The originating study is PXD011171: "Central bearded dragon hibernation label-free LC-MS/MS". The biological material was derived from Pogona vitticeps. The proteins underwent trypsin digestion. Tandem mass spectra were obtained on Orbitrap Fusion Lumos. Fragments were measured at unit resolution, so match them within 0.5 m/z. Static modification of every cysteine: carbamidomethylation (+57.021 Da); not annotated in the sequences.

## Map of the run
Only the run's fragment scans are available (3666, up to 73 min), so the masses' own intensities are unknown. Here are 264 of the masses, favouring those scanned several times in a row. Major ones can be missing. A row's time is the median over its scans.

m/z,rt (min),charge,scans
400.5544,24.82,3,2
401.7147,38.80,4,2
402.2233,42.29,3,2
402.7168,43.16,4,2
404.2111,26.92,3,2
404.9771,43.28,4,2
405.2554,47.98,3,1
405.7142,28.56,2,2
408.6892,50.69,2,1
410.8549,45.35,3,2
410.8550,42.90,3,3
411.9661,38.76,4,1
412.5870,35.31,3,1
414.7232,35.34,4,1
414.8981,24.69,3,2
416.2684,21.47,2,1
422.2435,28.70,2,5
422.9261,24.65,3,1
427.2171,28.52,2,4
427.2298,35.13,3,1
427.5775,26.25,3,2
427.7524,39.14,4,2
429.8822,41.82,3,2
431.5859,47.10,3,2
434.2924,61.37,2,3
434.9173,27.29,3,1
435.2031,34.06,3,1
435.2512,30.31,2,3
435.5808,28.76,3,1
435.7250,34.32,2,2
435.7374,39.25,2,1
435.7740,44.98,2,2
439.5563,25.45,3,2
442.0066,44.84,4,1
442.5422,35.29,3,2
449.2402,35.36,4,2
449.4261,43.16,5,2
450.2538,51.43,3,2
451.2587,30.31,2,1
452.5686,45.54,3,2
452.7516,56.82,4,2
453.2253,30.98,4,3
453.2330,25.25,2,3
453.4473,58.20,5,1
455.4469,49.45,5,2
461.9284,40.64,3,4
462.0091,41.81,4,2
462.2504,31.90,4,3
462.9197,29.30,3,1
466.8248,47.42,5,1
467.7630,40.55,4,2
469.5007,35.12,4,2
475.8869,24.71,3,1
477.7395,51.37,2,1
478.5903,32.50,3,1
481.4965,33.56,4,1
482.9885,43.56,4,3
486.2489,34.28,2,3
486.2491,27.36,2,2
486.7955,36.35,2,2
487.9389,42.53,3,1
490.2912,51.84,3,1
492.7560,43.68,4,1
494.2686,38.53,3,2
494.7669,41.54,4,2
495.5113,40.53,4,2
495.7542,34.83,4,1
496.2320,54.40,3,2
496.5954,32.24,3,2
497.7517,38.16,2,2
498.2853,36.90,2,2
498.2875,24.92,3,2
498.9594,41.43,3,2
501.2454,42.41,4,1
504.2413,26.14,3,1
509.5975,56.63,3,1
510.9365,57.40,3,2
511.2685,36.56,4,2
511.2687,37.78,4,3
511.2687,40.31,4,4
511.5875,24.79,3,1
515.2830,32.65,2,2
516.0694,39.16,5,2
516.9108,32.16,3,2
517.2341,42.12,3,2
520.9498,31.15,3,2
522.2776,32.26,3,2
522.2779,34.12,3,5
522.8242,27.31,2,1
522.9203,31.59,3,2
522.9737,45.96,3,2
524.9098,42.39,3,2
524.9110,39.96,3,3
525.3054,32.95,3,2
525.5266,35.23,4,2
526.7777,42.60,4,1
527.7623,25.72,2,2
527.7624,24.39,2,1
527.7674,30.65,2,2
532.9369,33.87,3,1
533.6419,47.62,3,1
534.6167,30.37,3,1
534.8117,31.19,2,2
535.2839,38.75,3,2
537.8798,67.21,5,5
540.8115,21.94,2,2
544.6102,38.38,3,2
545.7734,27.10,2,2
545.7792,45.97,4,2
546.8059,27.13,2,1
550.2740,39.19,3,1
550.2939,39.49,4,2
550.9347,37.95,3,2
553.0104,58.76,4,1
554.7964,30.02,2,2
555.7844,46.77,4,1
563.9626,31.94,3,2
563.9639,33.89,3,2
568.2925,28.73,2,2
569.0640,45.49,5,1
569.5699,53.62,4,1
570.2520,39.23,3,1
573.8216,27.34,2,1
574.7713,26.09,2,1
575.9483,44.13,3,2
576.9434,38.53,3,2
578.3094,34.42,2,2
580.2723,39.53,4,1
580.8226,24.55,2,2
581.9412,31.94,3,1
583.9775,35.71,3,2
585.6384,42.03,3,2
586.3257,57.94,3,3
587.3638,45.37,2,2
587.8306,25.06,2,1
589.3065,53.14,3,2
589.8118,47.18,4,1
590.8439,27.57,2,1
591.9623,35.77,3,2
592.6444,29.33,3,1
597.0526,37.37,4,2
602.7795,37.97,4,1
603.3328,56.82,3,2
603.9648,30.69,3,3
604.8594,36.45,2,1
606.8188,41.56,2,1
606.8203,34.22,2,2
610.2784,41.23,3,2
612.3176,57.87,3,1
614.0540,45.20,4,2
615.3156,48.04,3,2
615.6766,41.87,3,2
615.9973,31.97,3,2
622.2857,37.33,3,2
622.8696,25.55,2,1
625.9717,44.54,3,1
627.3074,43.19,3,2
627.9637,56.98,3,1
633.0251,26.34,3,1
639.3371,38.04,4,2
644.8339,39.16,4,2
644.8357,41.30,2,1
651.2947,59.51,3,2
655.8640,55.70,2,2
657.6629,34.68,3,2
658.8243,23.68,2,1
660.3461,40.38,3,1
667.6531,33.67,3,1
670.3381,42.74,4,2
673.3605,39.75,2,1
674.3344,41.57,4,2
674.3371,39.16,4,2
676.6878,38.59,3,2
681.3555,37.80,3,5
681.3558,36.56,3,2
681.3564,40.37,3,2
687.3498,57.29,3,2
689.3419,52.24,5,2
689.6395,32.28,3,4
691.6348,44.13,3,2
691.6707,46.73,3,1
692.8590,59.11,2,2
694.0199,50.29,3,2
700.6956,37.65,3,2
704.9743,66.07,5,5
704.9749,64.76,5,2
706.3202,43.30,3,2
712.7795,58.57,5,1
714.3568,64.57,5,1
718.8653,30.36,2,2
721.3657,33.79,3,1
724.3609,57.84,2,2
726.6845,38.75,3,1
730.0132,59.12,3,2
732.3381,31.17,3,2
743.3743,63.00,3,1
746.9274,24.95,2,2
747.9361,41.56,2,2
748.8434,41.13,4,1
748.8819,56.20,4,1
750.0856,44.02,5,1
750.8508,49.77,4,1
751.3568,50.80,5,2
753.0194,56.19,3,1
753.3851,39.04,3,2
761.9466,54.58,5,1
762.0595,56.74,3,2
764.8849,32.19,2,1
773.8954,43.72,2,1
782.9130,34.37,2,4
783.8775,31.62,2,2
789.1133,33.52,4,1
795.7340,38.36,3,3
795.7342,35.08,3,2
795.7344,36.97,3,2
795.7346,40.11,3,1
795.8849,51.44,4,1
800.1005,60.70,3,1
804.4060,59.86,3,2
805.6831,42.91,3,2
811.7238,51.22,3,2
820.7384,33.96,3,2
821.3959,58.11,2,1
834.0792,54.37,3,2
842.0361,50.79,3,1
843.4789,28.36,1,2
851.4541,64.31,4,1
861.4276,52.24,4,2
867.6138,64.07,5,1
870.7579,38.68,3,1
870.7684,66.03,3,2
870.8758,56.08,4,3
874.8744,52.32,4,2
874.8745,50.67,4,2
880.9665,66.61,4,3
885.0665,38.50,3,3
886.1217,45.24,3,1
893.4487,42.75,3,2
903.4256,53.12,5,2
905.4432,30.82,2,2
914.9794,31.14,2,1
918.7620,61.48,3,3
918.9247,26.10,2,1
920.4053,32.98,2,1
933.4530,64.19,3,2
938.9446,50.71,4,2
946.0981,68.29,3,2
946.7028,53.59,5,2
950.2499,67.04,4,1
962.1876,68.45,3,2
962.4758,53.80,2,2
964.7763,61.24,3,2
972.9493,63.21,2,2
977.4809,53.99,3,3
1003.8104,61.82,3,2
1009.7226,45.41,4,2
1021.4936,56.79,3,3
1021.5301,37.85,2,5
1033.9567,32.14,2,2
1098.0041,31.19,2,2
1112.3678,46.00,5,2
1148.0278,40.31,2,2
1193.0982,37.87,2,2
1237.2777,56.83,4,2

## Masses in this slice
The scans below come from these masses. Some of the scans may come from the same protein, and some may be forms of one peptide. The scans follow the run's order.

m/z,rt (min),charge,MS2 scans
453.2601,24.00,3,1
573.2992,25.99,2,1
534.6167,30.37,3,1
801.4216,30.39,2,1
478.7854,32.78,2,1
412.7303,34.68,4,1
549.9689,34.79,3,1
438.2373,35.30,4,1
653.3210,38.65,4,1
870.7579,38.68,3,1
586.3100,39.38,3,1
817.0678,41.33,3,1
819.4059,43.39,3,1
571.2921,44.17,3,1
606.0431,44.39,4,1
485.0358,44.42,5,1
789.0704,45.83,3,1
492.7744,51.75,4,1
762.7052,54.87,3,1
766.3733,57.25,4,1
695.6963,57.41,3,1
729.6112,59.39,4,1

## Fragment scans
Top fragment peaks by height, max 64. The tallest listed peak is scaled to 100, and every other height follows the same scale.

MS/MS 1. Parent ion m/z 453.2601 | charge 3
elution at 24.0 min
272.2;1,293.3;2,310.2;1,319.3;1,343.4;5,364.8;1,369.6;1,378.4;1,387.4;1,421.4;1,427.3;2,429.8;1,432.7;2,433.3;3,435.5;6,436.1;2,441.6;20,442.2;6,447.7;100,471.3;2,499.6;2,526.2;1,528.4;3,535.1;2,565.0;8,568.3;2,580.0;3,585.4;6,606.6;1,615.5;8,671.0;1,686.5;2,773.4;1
Potential peptides: unidentified

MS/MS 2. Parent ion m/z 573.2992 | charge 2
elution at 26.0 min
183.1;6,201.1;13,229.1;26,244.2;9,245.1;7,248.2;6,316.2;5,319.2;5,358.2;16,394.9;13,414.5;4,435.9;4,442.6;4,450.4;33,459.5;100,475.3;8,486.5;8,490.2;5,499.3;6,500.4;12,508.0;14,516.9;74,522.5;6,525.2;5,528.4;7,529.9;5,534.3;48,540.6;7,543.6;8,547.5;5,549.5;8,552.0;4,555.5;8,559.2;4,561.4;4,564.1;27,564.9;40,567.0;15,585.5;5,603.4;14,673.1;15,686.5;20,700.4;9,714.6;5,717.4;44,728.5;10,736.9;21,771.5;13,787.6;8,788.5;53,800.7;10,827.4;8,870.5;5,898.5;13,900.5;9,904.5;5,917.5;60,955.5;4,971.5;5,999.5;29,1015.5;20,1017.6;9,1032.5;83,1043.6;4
Potential peptides:
1. IDEANQRATK	0.99
Matched peaks: 459.5 -> y8 2+; 1032.5 -> y9; 516.9 -> y9 2+; 917.5 -> y8; 788.5 -> y7; 717.4 -> y6; 999.5 -> b9; 229.1 -> b2; 1015.5 -> y9-NH3; 358.2 -> b3; 603.4 -> y5; 201.1 -> a2; 898.5 -> b8; 771.5 -> y7-NH3; 394.9 -> y7 2+; 500.4 -> b9 2+; 900.5 -> y8-NH3; 700.4 -> y6-NH3; 475.3 -> y4; 827.4 -> b7; 248.2 -> y2; 870.5 -> a8; 525.2 -> b5-H2O; 971.5 -> a9; 585.5 -> y5-H2O; 319.2 -> y3

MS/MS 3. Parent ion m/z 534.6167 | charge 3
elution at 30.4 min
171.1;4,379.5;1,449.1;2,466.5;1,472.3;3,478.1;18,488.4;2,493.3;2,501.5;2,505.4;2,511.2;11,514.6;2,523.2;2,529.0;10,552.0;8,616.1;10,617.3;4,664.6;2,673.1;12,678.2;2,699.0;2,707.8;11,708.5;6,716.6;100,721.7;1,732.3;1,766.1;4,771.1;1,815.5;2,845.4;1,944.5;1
Potential peptides:
1. AVSNKTRIDEANQR	0.99
Matched peaks: 716.6 -> y12 2+; 478.1 -> y12 3+; 673.1 -> y11 2+; 511.2 -> y13 3+; 707.8 -> y12-H2O 2+ or y12-NH3 2+; 616.1 -> y10 2+; 529.0 -> precursor-H2O 3+; 552.0 -> y9 2+; 171.1 -> b2; 766.1 -> y13 2+; 493.3 -> b9 2+; 449.1 -> y11 3+; 488.4 -> y4; 845.4 -> y7

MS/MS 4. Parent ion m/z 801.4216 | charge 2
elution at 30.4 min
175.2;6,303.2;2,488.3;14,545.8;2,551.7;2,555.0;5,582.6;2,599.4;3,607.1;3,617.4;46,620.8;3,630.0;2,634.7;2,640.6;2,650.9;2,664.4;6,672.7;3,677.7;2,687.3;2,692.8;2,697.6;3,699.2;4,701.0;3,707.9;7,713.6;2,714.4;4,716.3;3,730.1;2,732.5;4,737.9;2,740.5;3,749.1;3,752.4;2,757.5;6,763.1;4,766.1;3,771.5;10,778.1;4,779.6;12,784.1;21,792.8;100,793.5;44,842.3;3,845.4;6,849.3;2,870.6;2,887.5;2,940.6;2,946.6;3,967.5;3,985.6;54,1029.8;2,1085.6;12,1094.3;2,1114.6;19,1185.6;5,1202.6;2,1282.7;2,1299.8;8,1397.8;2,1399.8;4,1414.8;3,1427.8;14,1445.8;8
The same neutral mass as scan 3, in a different charge state and at about the same time. Recurring here: scan 3's y4, y7 and y13 2+.
Potential peptides:
1. AVSNKTRIDEANQR	0.99
Matched peaks: 792.8 -> precursor-H2O 2+; 985.6 -> b9; 617.4 -> y5; 1114.6 -> b10; 488.3 -> y4; 1427.8 -> b13; 1085.6 -> y9-NH3; 1299.8 -> b12; 175.2 -> y1; 845.4 -> y7; 757.5 -> b7; 1185.6 -> b11; 732.5 -> y6; 1399.8 -> a13; 967.5 -> b9-H2O; 766.1 -> y13 2+; 740.5 -> b7-NH3; 599.4 -> y5-H2O; 1414.8 -> y12-NH3; 870.6 -> b8; 1282.7 -> b12-NH3; 303.2 -> y2

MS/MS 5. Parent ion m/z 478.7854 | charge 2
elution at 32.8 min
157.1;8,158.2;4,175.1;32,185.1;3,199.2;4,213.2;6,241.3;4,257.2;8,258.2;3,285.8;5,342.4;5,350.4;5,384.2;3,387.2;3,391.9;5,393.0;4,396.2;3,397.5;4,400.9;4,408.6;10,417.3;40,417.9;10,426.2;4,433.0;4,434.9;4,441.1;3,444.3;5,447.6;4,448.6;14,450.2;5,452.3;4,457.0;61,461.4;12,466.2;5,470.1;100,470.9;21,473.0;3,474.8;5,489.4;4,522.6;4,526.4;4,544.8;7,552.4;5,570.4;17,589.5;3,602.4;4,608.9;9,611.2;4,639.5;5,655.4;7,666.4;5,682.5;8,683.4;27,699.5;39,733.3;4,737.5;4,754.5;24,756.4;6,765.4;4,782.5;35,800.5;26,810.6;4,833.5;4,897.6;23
Potential peptides:
1. RTPNTLVR	0.90
Matched peaks: 470.1 -> precursor-H2O 2+; 699.5 -> y6; 782.5 -> b7; 175.1 -> y1; 683.4 -> b6; 800.5 -> y7; 754.5 -> a7; 570.4 -> b5; 157.1 -> y1-H2O; 257.2 -> y2-NH3; 682.5 -> y6-NH3; 655.4 -> a6; 666.4 -> b6-NH3; 552.4 -> b5-H2O; 452.3 -> b4-NH3; 765.4 -> b7-NH3; 602.4 -> y5; 387.2 -> y3

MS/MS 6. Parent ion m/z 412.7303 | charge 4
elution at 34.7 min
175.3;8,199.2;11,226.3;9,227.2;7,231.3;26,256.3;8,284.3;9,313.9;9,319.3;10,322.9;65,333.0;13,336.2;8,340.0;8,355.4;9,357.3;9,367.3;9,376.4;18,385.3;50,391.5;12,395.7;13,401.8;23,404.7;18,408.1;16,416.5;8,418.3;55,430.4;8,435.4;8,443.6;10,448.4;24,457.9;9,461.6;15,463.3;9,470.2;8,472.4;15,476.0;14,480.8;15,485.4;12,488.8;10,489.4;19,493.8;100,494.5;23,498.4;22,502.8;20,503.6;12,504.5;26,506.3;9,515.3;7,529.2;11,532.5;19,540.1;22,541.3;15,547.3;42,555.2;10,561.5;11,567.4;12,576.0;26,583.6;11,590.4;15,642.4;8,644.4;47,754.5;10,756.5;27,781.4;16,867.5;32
Potential peptides:
1. RVELSGPKHPEGVSR	0.99
Matched peaks: 493.8 -> b9-H2O 2+; 322.9 -> y6 2+; 418.3 -> y4; 385.3 -> b3; 644.4 -> y6; 547.3 -> y5; 867.5 -> b8; 576.0 -> y11 2+; 498.4 -> b4; 502.8 -> b9 2+; 532.5 -> y10 2+; 781.4 -> y7; 391.5 -> y7 2+; 357.3 -> a3; 642.4 -> b6; 256.3 -> b2; 175.3 -> y1

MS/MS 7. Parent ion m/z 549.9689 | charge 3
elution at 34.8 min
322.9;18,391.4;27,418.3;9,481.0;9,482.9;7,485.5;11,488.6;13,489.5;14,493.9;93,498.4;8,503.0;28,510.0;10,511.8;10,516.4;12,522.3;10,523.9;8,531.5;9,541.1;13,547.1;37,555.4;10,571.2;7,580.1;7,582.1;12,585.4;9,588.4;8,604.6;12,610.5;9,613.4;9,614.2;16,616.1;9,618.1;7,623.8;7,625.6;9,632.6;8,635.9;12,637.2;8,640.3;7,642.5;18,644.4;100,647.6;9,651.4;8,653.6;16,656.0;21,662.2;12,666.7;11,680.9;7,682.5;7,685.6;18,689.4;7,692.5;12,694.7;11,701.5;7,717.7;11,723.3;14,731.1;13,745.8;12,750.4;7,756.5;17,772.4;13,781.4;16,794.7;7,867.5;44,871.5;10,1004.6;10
Same neutral mass as scan 6, at another charge and at about the same time. Recurring here: that scan's b6, b8, b9 2+, y4, y5, y6 2+, y7 and y7 2+.
Potential peptides:
1. RVELSGPKHPEGVSR	0.99
Matched peaks: 644.4 -> y6 or b12 2+; 493.9 -> b9-H2O 2+; 867.5 -> b8; 547.1 -> y5; 503.0 -> b9 2+; 391.4 -> y7 2+; 642.5 -> b6; 322.9 -> y6 2+; 781.4 -> y7; 1004.6 -> b9; 418.3 -> y4; 585.4 -> b5; 616.1 -> b11 2+; 498.4 -> b4; 632.6 -> y12 2+

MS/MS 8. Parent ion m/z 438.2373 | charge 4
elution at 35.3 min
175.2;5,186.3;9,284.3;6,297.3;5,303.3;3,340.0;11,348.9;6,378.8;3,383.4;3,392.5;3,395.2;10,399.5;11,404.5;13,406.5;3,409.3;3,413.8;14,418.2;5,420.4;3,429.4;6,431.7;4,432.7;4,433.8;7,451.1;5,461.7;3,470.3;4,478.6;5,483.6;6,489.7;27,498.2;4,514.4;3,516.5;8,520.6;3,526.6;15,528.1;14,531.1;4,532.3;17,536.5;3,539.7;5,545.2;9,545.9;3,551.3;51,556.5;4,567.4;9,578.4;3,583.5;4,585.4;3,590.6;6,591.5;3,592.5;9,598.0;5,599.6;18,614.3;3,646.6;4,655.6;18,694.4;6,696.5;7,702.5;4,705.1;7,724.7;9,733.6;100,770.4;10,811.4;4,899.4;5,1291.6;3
Potential peptides: no confident match

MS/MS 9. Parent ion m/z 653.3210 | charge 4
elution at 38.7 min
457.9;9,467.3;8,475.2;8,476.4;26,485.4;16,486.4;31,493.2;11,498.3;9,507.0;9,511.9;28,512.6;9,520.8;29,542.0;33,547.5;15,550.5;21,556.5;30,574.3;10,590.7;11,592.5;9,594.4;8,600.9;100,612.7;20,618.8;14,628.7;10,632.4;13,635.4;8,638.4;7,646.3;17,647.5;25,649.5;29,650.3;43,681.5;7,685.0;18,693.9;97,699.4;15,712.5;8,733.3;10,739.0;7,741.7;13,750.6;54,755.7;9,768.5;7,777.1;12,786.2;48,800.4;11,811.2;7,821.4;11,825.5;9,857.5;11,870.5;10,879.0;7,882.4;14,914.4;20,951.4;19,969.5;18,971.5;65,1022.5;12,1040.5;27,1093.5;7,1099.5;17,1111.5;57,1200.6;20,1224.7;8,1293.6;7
Potential peptides:
1. ASGLGHASSGGSAALSVTQGGASSHQATR	0.99
Matched peaks: 600.9 -> y12 2+; 693.9 -> y14 2+; 971.5 -> y10; 1111.5 -> b14; 750.6 -> y15 2+; 786.2 -> y16 2+ or y7; 650.3 -> y13 2+; 486.4 -> y10 2+; 556.5 -> b14 2+; 520.8 -> b13 2+; 1040.5 -> b13; 647.5 -> b16-H2O 2+; 550.5 -> y11 2+; 914.4 -> y9; 1200.6 -> y12; 951.4 -> b12-H2O; 685.0 -> y14-H2O 2+; 969.5 -> b12; 1099.5 -> y11; 485.4 -> b12 2+; 547.5 -> b14-H2O 2+; 699.4 -> y6; 882.4 -> b11; 1022.5 -> b13-H2O; 777.1 -> y16-H2O 2+; 821.4 -> y17 2+; 857.5 -> y8; 457.9 -> y9 2+; 825.5 -> b10; 475.2 -> y4; 1224.7 -> b15; 1293.6 -> b16-H2O; 1093.5 -> b14-H2O

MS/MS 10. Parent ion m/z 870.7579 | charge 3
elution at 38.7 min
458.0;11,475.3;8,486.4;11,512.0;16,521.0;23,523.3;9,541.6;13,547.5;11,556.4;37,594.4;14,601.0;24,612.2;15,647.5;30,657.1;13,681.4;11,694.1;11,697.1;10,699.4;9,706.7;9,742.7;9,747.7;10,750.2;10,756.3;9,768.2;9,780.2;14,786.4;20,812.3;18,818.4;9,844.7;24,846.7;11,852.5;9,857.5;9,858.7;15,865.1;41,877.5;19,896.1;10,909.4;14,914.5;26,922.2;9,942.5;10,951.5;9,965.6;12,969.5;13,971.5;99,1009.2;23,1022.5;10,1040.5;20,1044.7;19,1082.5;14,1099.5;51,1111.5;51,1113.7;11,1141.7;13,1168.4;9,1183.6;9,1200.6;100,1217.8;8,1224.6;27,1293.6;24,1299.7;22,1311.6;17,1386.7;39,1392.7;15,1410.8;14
Same neutral mass as scan 9, in a different charge state and at about the same time. Recurring here: that scan's y8, y9, y10, y10 2+, y11, y12, y12 2+ and y14 2+.
Potential peptides:
1. ASGLGHASSGGSAALSVTQGGASSHQATR	0.99
Matched peaks: 1200.6 -> y12; 971.5 -> y10; 1099.5 -> y11; 1111.5 -> b14; 1386.7 -> y14; 556.4 -> b14 2+; 647.5 -> b16-H2O 2+; 1224.6 -> b15; 914.5 -> y9; 1293.6 -> b16-H2O; 601.0 -> y12 2+; 521.0 -> b13 2+; 1009.2 -> y22 2+; 1299.7 -> y13; 786.4 -> y7; 1040.5 -> b13; 877.5 -> b21 2+; 1044.7 -> y23 2+; 1311.6 -> b16; 1392.7 -> b17-H2O; 1410.8 -> b17; 1082.5 -> y11-NH3; 594.4 -> b7 or y5-H2O; 969.5 -> b12; 1141.7 -> y25 2+; 965.6 -> y21 2+; 694.1 -> y14 2+; 486.4 -> y10 2+; 681.4 -> b8 or y6-H2O; 697.1 -> b17-H2O 2+ or y23 3+; 1022.5 -> b13-H2O; 1183.6 -> y12-NH3; 523.3 -> b6; 756.3 -> b18 2+; 699.4 -> y6; 857.5 -> y8; 922.2 -> y20 2+; 1168.4 -> b27 2+; 475.3 -> y4

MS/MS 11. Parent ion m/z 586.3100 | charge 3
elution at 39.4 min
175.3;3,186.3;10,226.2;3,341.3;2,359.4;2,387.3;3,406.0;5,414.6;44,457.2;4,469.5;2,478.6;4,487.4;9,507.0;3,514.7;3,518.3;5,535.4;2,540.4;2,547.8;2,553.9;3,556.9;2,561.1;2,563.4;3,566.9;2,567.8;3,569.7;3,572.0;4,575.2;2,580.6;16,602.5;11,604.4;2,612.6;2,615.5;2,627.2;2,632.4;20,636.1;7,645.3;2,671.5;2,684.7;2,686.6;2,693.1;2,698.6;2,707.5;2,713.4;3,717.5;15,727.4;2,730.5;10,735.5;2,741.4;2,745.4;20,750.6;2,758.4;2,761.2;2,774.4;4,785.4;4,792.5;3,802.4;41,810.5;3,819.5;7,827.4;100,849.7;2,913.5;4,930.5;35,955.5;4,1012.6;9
Potential peptides:
1. RTEMNIGKPQDQALR	0.99
Matched peaks: 827.4 -> y7; 414.6 -> y7 2+; 802.4 -> b7; 930.5 -> b8; 745.4 -> b6; 632.4 -> b5; 580.6 -> precursor-H2O 3+; 717.5 -> a6; 602.5 -> y5; 730.5 -> y6; 1012.6 -> y9; 487.4 -> y4; 636.1 -> b11 2+; 518.3 -> b4; 785.4 -> b7-NH3; 913.5 -> b8-NH3; 955.5 -> y8; 507.0 -> y9 2+; 175.3 -> y1; 563.4 -> y10 2+; 810.5 -> y7-NH3; 387.3 -> b3; 713.4 -> y6-NH3; 735.5 -> b13 2+; 750.6 -> y13 2+; 341.3 -> y3-H2O; 727.4 -> b6-H2O

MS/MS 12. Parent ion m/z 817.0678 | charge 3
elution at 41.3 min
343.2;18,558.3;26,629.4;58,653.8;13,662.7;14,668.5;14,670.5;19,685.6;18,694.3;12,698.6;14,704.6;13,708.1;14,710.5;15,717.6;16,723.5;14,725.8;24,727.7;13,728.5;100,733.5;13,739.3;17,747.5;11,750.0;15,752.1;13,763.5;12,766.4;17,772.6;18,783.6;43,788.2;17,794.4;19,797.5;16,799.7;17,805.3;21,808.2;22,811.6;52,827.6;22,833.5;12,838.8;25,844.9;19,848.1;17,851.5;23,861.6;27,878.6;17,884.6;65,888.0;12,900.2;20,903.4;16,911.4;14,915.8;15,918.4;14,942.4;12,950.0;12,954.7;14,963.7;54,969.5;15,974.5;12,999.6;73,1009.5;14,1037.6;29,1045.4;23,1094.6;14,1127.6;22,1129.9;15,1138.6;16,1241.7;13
Potential peptides:
1. SSDAYKKAWGNNQDGVVASQPAR	0.99
Matched peaks: 728.5 -> y7; 999.6 -> y10; 884.6 -> y9; 629.4 -> y6; 963.7 -> y18 2+; 783.6 -> b14 2+; 1037.6 -> b9; 861.6 -> b16 2+; 558.3 -> y5; 851.5 -> b8; 1127.6 -> y11; 827.6 -> y8; 343.2 -> y3; 1009.5 -> a9; 1094.6 -> b10; 1241.7 -> y12

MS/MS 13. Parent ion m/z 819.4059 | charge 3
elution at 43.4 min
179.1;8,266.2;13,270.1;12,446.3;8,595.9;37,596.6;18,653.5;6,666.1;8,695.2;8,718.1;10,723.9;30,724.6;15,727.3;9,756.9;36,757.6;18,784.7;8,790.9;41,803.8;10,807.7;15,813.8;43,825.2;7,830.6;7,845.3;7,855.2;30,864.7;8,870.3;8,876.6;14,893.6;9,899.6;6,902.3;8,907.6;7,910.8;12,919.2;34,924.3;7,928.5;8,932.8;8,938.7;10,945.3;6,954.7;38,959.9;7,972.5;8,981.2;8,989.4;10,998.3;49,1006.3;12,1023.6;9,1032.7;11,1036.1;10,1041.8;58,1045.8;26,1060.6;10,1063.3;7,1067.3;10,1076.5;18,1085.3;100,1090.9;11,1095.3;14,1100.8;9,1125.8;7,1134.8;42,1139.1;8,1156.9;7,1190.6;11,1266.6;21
Potential peptides:
1. STVSSSAQKFQDLGTRTSESPSR	0.99
Matched peaks: 1085.3 -> y20 2+; 1041.8 -> y19 2+; 998.3 -> y18 2+; 813.8 -> precursor-H2O 3+; 1134.8 -> y21 2+; 790.9 -> y14 2+; 954.7 -> y17 2+; 595.9 -> y11 2+; 756.9 -> y21 3+; 919.2 -> y16 2+; 855.2 -> y15 2+; 723.9 -> y20 3+; 1266.6 -> b12; 876.6 -> b9; 270.1 -> b3-H2O; 1006.3 -> b19 2+ or b10-NH3; 1190.6 -> y11; 1032.7 -> y19-H2O 2+; 1060.6 -> y10-NH3; 1023.6 -> b10; 446.3 -> y4; 1125.8 -> y21-H2O 2+; 653.5 -> y12 2+

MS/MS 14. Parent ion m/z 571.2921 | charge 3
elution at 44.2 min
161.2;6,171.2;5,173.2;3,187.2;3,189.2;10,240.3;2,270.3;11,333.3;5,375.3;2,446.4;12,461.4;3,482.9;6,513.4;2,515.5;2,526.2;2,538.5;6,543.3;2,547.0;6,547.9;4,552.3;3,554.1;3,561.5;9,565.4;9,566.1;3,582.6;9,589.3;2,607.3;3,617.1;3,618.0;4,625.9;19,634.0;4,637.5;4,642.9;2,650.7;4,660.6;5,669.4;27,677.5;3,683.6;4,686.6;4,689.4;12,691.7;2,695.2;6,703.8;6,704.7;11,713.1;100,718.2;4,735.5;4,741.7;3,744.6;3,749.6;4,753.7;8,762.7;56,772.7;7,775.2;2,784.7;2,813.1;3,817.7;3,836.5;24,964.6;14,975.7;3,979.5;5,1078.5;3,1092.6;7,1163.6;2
Relative to scan 13, this peptide measures about 744.34 Da lighter. Moved by the same mass, divided by the ion's charge: that scan's y11 to 446.4 (y4 here), y15 2+ to 482.9 (y8 2+ here), y16 2+ to 547.0 (y9 2+ here), y17 2+ to 582.6 (y10 2+ here), y18 2+ to 625.9 (y11 2+ here).
Potential peptides:
1. STVSSSAQKFQDLGTR	0.99
Matched peaks: 713.1 -> y13 2+; 762.7 -> y14 2+; 669.4 -> y12 2+; 836.5 -> y7; 625.9 -> y11 2+; 964.6 -> y8; 446.4 -> y4; 689.4 -> y6; 270.3 -> b3-H2O; 189.2 -> b2; 565.4 -> precursor-H2O 3+; 561.5 -> y5; 582.6 -> y10 2+; 753.7 -> y14-H2O 2+; 1092.6 -> y9; 547.0 -> y9 2+; 161.2 -> a2; 482.9 -> y8 2+; 171.2 -> b2-H2O; 333.3 -> y3; 634.0 -> b12 2+; 813.1 -> y15 2+; 1163.6 -> y10; 375.3 -> b4; 543.3 -> y5-H2O

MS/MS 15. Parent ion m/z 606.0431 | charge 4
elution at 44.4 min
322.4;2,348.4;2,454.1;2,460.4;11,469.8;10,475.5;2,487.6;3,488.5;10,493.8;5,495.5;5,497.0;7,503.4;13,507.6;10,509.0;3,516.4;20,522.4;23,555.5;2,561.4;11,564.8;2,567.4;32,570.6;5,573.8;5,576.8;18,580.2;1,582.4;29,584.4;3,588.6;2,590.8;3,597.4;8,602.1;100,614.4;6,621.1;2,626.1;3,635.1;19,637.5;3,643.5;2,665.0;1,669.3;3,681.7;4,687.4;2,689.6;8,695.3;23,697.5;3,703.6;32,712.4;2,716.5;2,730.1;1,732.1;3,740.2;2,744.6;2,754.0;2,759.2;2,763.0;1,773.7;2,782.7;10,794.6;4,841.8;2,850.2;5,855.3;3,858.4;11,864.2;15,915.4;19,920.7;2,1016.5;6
Potential peptides:
1. EGNVRVSRELAGHTGYLSCCR	0.90
Matched peaks: 703.6 -> b13 2+; 582.4 -> y4; 695.3 -> y5; 915.4 -> y7; 635.1 -> b12 2+; 864.2 -> b16 2+; 858.4 -> y6; 782.7 -> b15 2+; 1016.5 -> y8

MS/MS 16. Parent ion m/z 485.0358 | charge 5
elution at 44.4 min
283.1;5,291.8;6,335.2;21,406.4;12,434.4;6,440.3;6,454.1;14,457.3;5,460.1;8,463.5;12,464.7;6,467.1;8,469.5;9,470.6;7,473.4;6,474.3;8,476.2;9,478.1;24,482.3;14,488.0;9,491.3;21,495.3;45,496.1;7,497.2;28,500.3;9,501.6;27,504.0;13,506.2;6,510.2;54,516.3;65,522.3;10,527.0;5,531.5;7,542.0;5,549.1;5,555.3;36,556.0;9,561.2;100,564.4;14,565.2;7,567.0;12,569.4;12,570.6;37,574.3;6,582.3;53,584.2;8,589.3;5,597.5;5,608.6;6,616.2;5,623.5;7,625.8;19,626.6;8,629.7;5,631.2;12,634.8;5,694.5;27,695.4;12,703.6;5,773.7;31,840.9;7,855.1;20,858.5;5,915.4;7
The same neutral mass as scan 15, at another charge and at about the same time. Recurring here: that scan's b13 2+, y4, y6 and y7.
Potential peptides:
1. EGNVRVSRELAGHTGYLSCCR	0.99
Matched peaks: 582.3 -> y4; 495.3 -> y3; 570.6 -> b10 2+ or b16-H2O 3+; 773.7 -> b15-H2O 2+; 694.5 -> b13-H2O 2+; 478.1 -> y3-NH3; 335.2 -> y2; 855.1 -> b16-H2O 2+; 522.3 -> b15 3+; 469.5 -> b13 3+; 496.1 -> y3 13C; 915.4 -> y7; 858.5 -> y6; 283.1 -> b3-H2O; 703.6 -> b13 2+

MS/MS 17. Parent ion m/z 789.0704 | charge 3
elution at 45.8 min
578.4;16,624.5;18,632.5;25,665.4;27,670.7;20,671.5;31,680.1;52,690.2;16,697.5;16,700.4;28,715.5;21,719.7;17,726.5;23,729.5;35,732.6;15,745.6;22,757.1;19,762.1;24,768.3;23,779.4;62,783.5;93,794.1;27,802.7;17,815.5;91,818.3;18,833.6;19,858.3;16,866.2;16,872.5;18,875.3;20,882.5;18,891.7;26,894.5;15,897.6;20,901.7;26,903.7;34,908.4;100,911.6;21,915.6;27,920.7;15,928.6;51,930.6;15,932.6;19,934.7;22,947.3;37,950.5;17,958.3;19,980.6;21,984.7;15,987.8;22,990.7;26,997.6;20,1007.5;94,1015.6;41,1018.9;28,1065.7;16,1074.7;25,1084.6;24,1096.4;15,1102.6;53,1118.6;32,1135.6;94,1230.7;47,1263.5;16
Potential peptides:
1. RTEISIDISSKQVENSTSGASR	0.99
Matched peaks: 908.4 -> y9; 1135.6 -> y11; 1007.5 -> y10; 783.5 -> precursor-H2O 3+; 815.5 -> b7; 779.4 -> y8; 1102.6 -> b10; 680.1 -> b12 2+; 928.6 -> b8; 1230.7 -> b11; 1015.6 -> b9; 729.5 -> b13 2+; 700.4 -> b6; 665.4 -> y7; 794.1 -> b14 2+; 632.5 -> y12 2+; 1084.6 -> b10-H2O; 911.6 -> b8-NH3; 997.6 -> b9-H2O; 833.6 -> y16 2+; 578.4 -> y6; 894.5 -> b16 2+; 1096.4 -> b21 2+ or y21-H2O 2+

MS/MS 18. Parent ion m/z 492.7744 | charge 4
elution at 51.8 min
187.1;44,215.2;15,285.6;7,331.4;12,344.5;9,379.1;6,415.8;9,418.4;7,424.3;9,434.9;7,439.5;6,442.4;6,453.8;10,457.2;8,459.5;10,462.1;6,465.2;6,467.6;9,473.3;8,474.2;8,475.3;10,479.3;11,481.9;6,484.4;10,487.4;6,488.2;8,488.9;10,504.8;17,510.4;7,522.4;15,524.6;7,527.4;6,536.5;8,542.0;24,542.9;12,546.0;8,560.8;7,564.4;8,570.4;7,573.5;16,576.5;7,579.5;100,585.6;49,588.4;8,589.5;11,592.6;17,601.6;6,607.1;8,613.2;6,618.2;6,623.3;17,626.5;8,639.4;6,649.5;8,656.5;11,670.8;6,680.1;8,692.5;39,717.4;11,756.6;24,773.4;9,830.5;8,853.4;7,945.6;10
Potential peptides:
1. TIEIKSITHDIEEKGVR	0.99
Matched peaks: 585.6 -> b5; 187.1 -> a2; 692.5 -> y12 2+; 756.6 -> y13 2+; 542.0 -> y9 2+; 592.6 -> y10 2+; 623.3 -> y16 3+; 215.2 -> b2; 331.4 -> y3; 717.4 -> y6; 945.6 -> y8; 459.5 -> y4; 344.5 -> b3; 415.8 -> y7 2+; 473.3 -> y8 2+; 588.4 -> y5; 626.5 -> b11 2+; 830.5 -> y7; 442.4 -> y4-NH3

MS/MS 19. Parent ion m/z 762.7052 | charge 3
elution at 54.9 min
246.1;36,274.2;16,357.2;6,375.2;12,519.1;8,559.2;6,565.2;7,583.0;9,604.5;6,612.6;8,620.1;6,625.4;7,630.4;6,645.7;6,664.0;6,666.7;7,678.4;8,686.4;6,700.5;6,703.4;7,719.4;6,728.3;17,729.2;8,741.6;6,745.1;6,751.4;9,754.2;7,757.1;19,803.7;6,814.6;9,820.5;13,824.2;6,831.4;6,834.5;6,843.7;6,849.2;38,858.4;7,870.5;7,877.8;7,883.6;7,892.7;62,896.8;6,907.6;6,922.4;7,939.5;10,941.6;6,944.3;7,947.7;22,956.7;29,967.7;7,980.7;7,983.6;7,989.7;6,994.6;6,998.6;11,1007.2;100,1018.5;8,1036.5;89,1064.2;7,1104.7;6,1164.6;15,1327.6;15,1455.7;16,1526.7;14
Potential peptides:
1. CLTQSGIAGAYKPFNLETCR	0.99
Matched peaks: 1007.2 -> y18 2+; 1036.5 -> y8; 892.7 -> y16 2+; 849.2 -> y15 2+; 246.1 -> a2; 956.7 -> y17 2+; 947.7 -> y17-H2O 2+; 757.1 -> precursor-H2O 3+; 728.3 -> y12 2+; 274.2 -> b2; 1455.7 -> y12; 1327.6 -> y10; 1164.6 -> y9; 1526.7 -> y13; 820.5 -> y14 2+; 375.2 -> b3; 939.5 -> y7; 583.0 -> y9 2+; 519.1 -> y8 2+; 678.4 -> y5; 1018.5 -> y8-H2O; 870.5 -> b9-H2O; 565.2 -> y4; 922.4 -> y7-NH3; 719.4 -> y12-H2O 2+; 357.2 -> b3-H2O; 831.4 -> b8

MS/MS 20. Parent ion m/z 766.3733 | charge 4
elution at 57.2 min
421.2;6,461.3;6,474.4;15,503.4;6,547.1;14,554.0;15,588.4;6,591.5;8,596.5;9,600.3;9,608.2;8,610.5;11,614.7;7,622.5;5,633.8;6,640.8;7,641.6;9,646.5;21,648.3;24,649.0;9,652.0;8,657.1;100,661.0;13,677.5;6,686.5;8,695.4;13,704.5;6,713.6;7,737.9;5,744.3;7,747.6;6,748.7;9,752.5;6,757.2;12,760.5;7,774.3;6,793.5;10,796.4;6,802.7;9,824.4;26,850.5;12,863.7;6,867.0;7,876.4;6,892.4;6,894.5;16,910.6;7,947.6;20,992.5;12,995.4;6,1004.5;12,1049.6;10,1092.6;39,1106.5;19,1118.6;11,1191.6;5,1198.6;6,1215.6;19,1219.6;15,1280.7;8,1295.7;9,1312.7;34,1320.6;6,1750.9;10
Potential peptides:
1. SGRFSCEPAGGLTSLTEPPNGPGFGVRSDL	0.99
Matched peaks: 657.1 -> y13 2+; 1312.7 -> y13; 824.4 -> b7; 646.5 -> y6; 947.6 -> y9; 1106.5 -> b11; 1215.6 -> y12; 1219.6 -> b12; 554.0 -> b11 2+; 474.4 -> y9 2+; 695.4 -> b6; 661.0 -> b13 2+; 992.5 -> b9; 1004.5 -> y10; 850.5 -> y8; 610.5 -> b12 2+; 1118.6 -> y11; 1049.6 -> b10 or b21-H2O 2+; 793.5 -> y7; 1750.9 -> b17; 1295.7 -> y13-NH3; 802.7 -> b16-H2O 2+; 867.0 -> b17-H2O 2+; 704.5 -> b14 2+; 796.4 -> a7; 1198.6 -> y12-NH3; 461.3 -> b8 2+; 1320.6 -> b13; 1191.6 -> a12

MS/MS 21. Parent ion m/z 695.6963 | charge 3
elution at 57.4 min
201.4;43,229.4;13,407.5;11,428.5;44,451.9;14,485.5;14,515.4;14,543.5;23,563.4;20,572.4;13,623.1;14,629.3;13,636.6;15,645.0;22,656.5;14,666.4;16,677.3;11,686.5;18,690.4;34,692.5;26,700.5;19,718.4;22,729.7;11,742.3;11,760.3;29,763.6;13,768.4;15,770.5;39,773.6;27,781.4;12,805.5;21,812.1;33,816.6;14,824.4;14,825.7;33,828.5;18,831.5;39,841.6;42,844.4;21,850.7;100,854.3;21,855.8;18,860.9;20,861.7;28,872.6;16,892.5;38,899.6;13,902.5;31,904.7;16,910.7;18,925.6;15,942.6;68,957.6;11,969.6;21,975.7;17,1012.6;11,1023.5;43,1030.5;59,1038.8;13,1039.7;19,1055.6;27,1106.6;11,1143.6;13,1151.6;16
Potential peptides:
1. KACADATLAQITANIDPVGR	0.99
Matched peaks: 942.6 -> y9; 1030.5 -> b10; 428.5 -> y4; 841.6 -> y8; 831.5 -> b8; 770.5 -> y7; 902.5 -> b9; 1055.6 -> y10; 543.5 -> y5; 718.4 -> b7; 563.4 -> b11-H2O 2+; 700.5 -> b7-H2O; 925.6 -> y9-NH3; 623.1 -> b12 2+; 451.9 -> b9 2+; 656.5 -> y6; 1143.6 -> b11; 572.4 -> b11 2+; 1012.6 -> b10-H2O

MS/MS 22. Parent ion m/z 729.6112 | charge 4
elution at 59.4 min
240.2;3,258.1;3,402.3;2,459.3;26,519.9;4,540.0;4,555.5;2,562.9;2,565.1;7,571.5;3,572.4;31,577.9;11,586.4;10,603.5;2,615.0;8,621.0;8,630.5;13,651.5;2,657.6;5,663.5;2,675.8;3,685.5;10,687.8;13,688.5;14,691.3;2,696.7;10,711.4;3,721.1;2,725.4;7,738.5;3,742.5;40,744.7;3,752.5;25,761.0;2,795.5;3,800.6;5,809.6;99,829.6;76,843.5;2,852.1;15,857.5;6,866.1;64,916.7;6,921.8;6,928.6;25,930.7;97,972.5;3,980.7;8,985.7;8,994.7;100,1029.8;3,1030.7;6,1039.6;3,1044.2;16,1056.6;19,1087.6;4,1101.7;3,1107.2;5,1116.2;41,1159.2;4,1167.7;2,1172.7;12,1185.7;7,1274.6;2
Potential peptides:
1. RVTNDAREGEMDENLEQVSGIIGNLR	0.99
Matched peaks: 994.7 -> b17 2+; 809.6 -> b14 2+; 930.7 -> b16 2+; 829.6 -> y8; 866.1 -> b15 2+; 1116.2 -> b20 2+; 742.5 -> y7; 572.4 -> y5; 459.3 -> y4; 928.6 -> y9; 752.5 -> b13 2+; 1056.6 -> y10; 1044.2 -> b18 2+; 687.8 -> b12 2+; 630.5 -> b11 2+; 1172.7 -> b21 2+; 577.9 -> b15 3+; 696.7 -> b18 3+; 586.4 -> b5; 685.5 -> y6; 615.0 -> b16-H2O 3+ or b16-NH3 3+; 1185.7 -> y11; 1087.6 -> b19 2+; 795.5 -> b7-H2O; 1167.7 -> y11-H2O; 402.3 -> y3

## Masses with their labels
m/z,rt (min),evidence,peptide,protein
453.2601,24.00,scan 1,unassigned,-
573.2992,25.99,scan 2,IDEANQRATK,SNAP25
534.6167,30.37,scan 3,AVSNKTRIDEANQR,SNAP25
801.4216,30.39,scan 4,AVSNKTRIDEANQR,SNAP25
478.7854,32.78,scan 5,RTPNTLVR,SEPTIN9
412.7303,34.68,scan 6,RVELSGPKHPEGVSR,SEPTIN9
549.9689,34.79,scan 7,RVELSGPKHPEGVSR,SEPTIN9
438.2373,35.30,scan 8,unassigned,-
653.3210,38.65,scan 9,ASGLGHASSGGSAALSVTQGGASSHQATR,TP53BP1
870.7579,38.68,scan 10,ASGLGHASSGGSAALSVTQGGASSHQATR,TP53BP1
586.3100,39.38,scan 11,RTEMNIGKPQDQALR,SEPTIN9
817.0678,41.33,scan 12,SSDAYKKAWGNNQDGVVASQPAR,SNAP25
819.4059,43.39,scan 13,STVSSSAQKFQDLGTRTSESPSR,SEPTIN9
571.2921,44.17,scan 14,STVSSSAQKFQDLGTR,SEPTIN9
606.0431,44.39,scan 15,EGNVRVSRELAGHTGYLSCCR,GNB1
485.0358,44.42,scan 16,EGNVRVSRELAGHTGYLSCCR,GNB1
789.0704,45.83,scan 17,RTEISIDISSKQVENSTSGASR,SEPTIN9
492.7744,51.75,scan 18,TIEIKSITHDIEEKGVR,SEPTIN9
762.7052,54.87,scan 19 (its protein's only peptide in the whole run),CLTQSGIAGAYKPFNLETCR,SRI (rests on one peptide)
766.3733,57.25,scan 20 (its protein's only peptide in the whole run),SGRFSCEPAGGLTSLTEPPNGPGFGVRSDL,NDUFV2 (rests on one peptide)
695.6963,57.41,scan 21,KACADATLAQITANIDPVGR,GNB1
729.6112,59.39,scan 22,RVTNDAREGEMDENLEQVSGIIGNLR,SNAP25

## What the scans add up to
- Scans 2, 3, 4, 12 and 22: 4 peptides of Multifunctional fusion protein (SNAP25, A0A6J0UT97). These scans cover residues 97-119, 136-161 and 185-201 of its 206 residues.
- Scans 5, 6, 7, 11, 13, 14, 17 and 18: 7 peptides of Septin-9 isoform X1 (SEPTIN9, A0A6J0T3T9). These scans cover residues 49-79, 95-131, 151-165 and 346-362 of its 594 residues.
- Scans 15, 16 and 21: 2 peptides of Guanine nucleotide-binding protein G(I)/G(S)/G(T) subunit beta-1 (GNB1, A0ABM5EKQ1). These scans cover residues 23-42 and 130-150 of its 340 residues.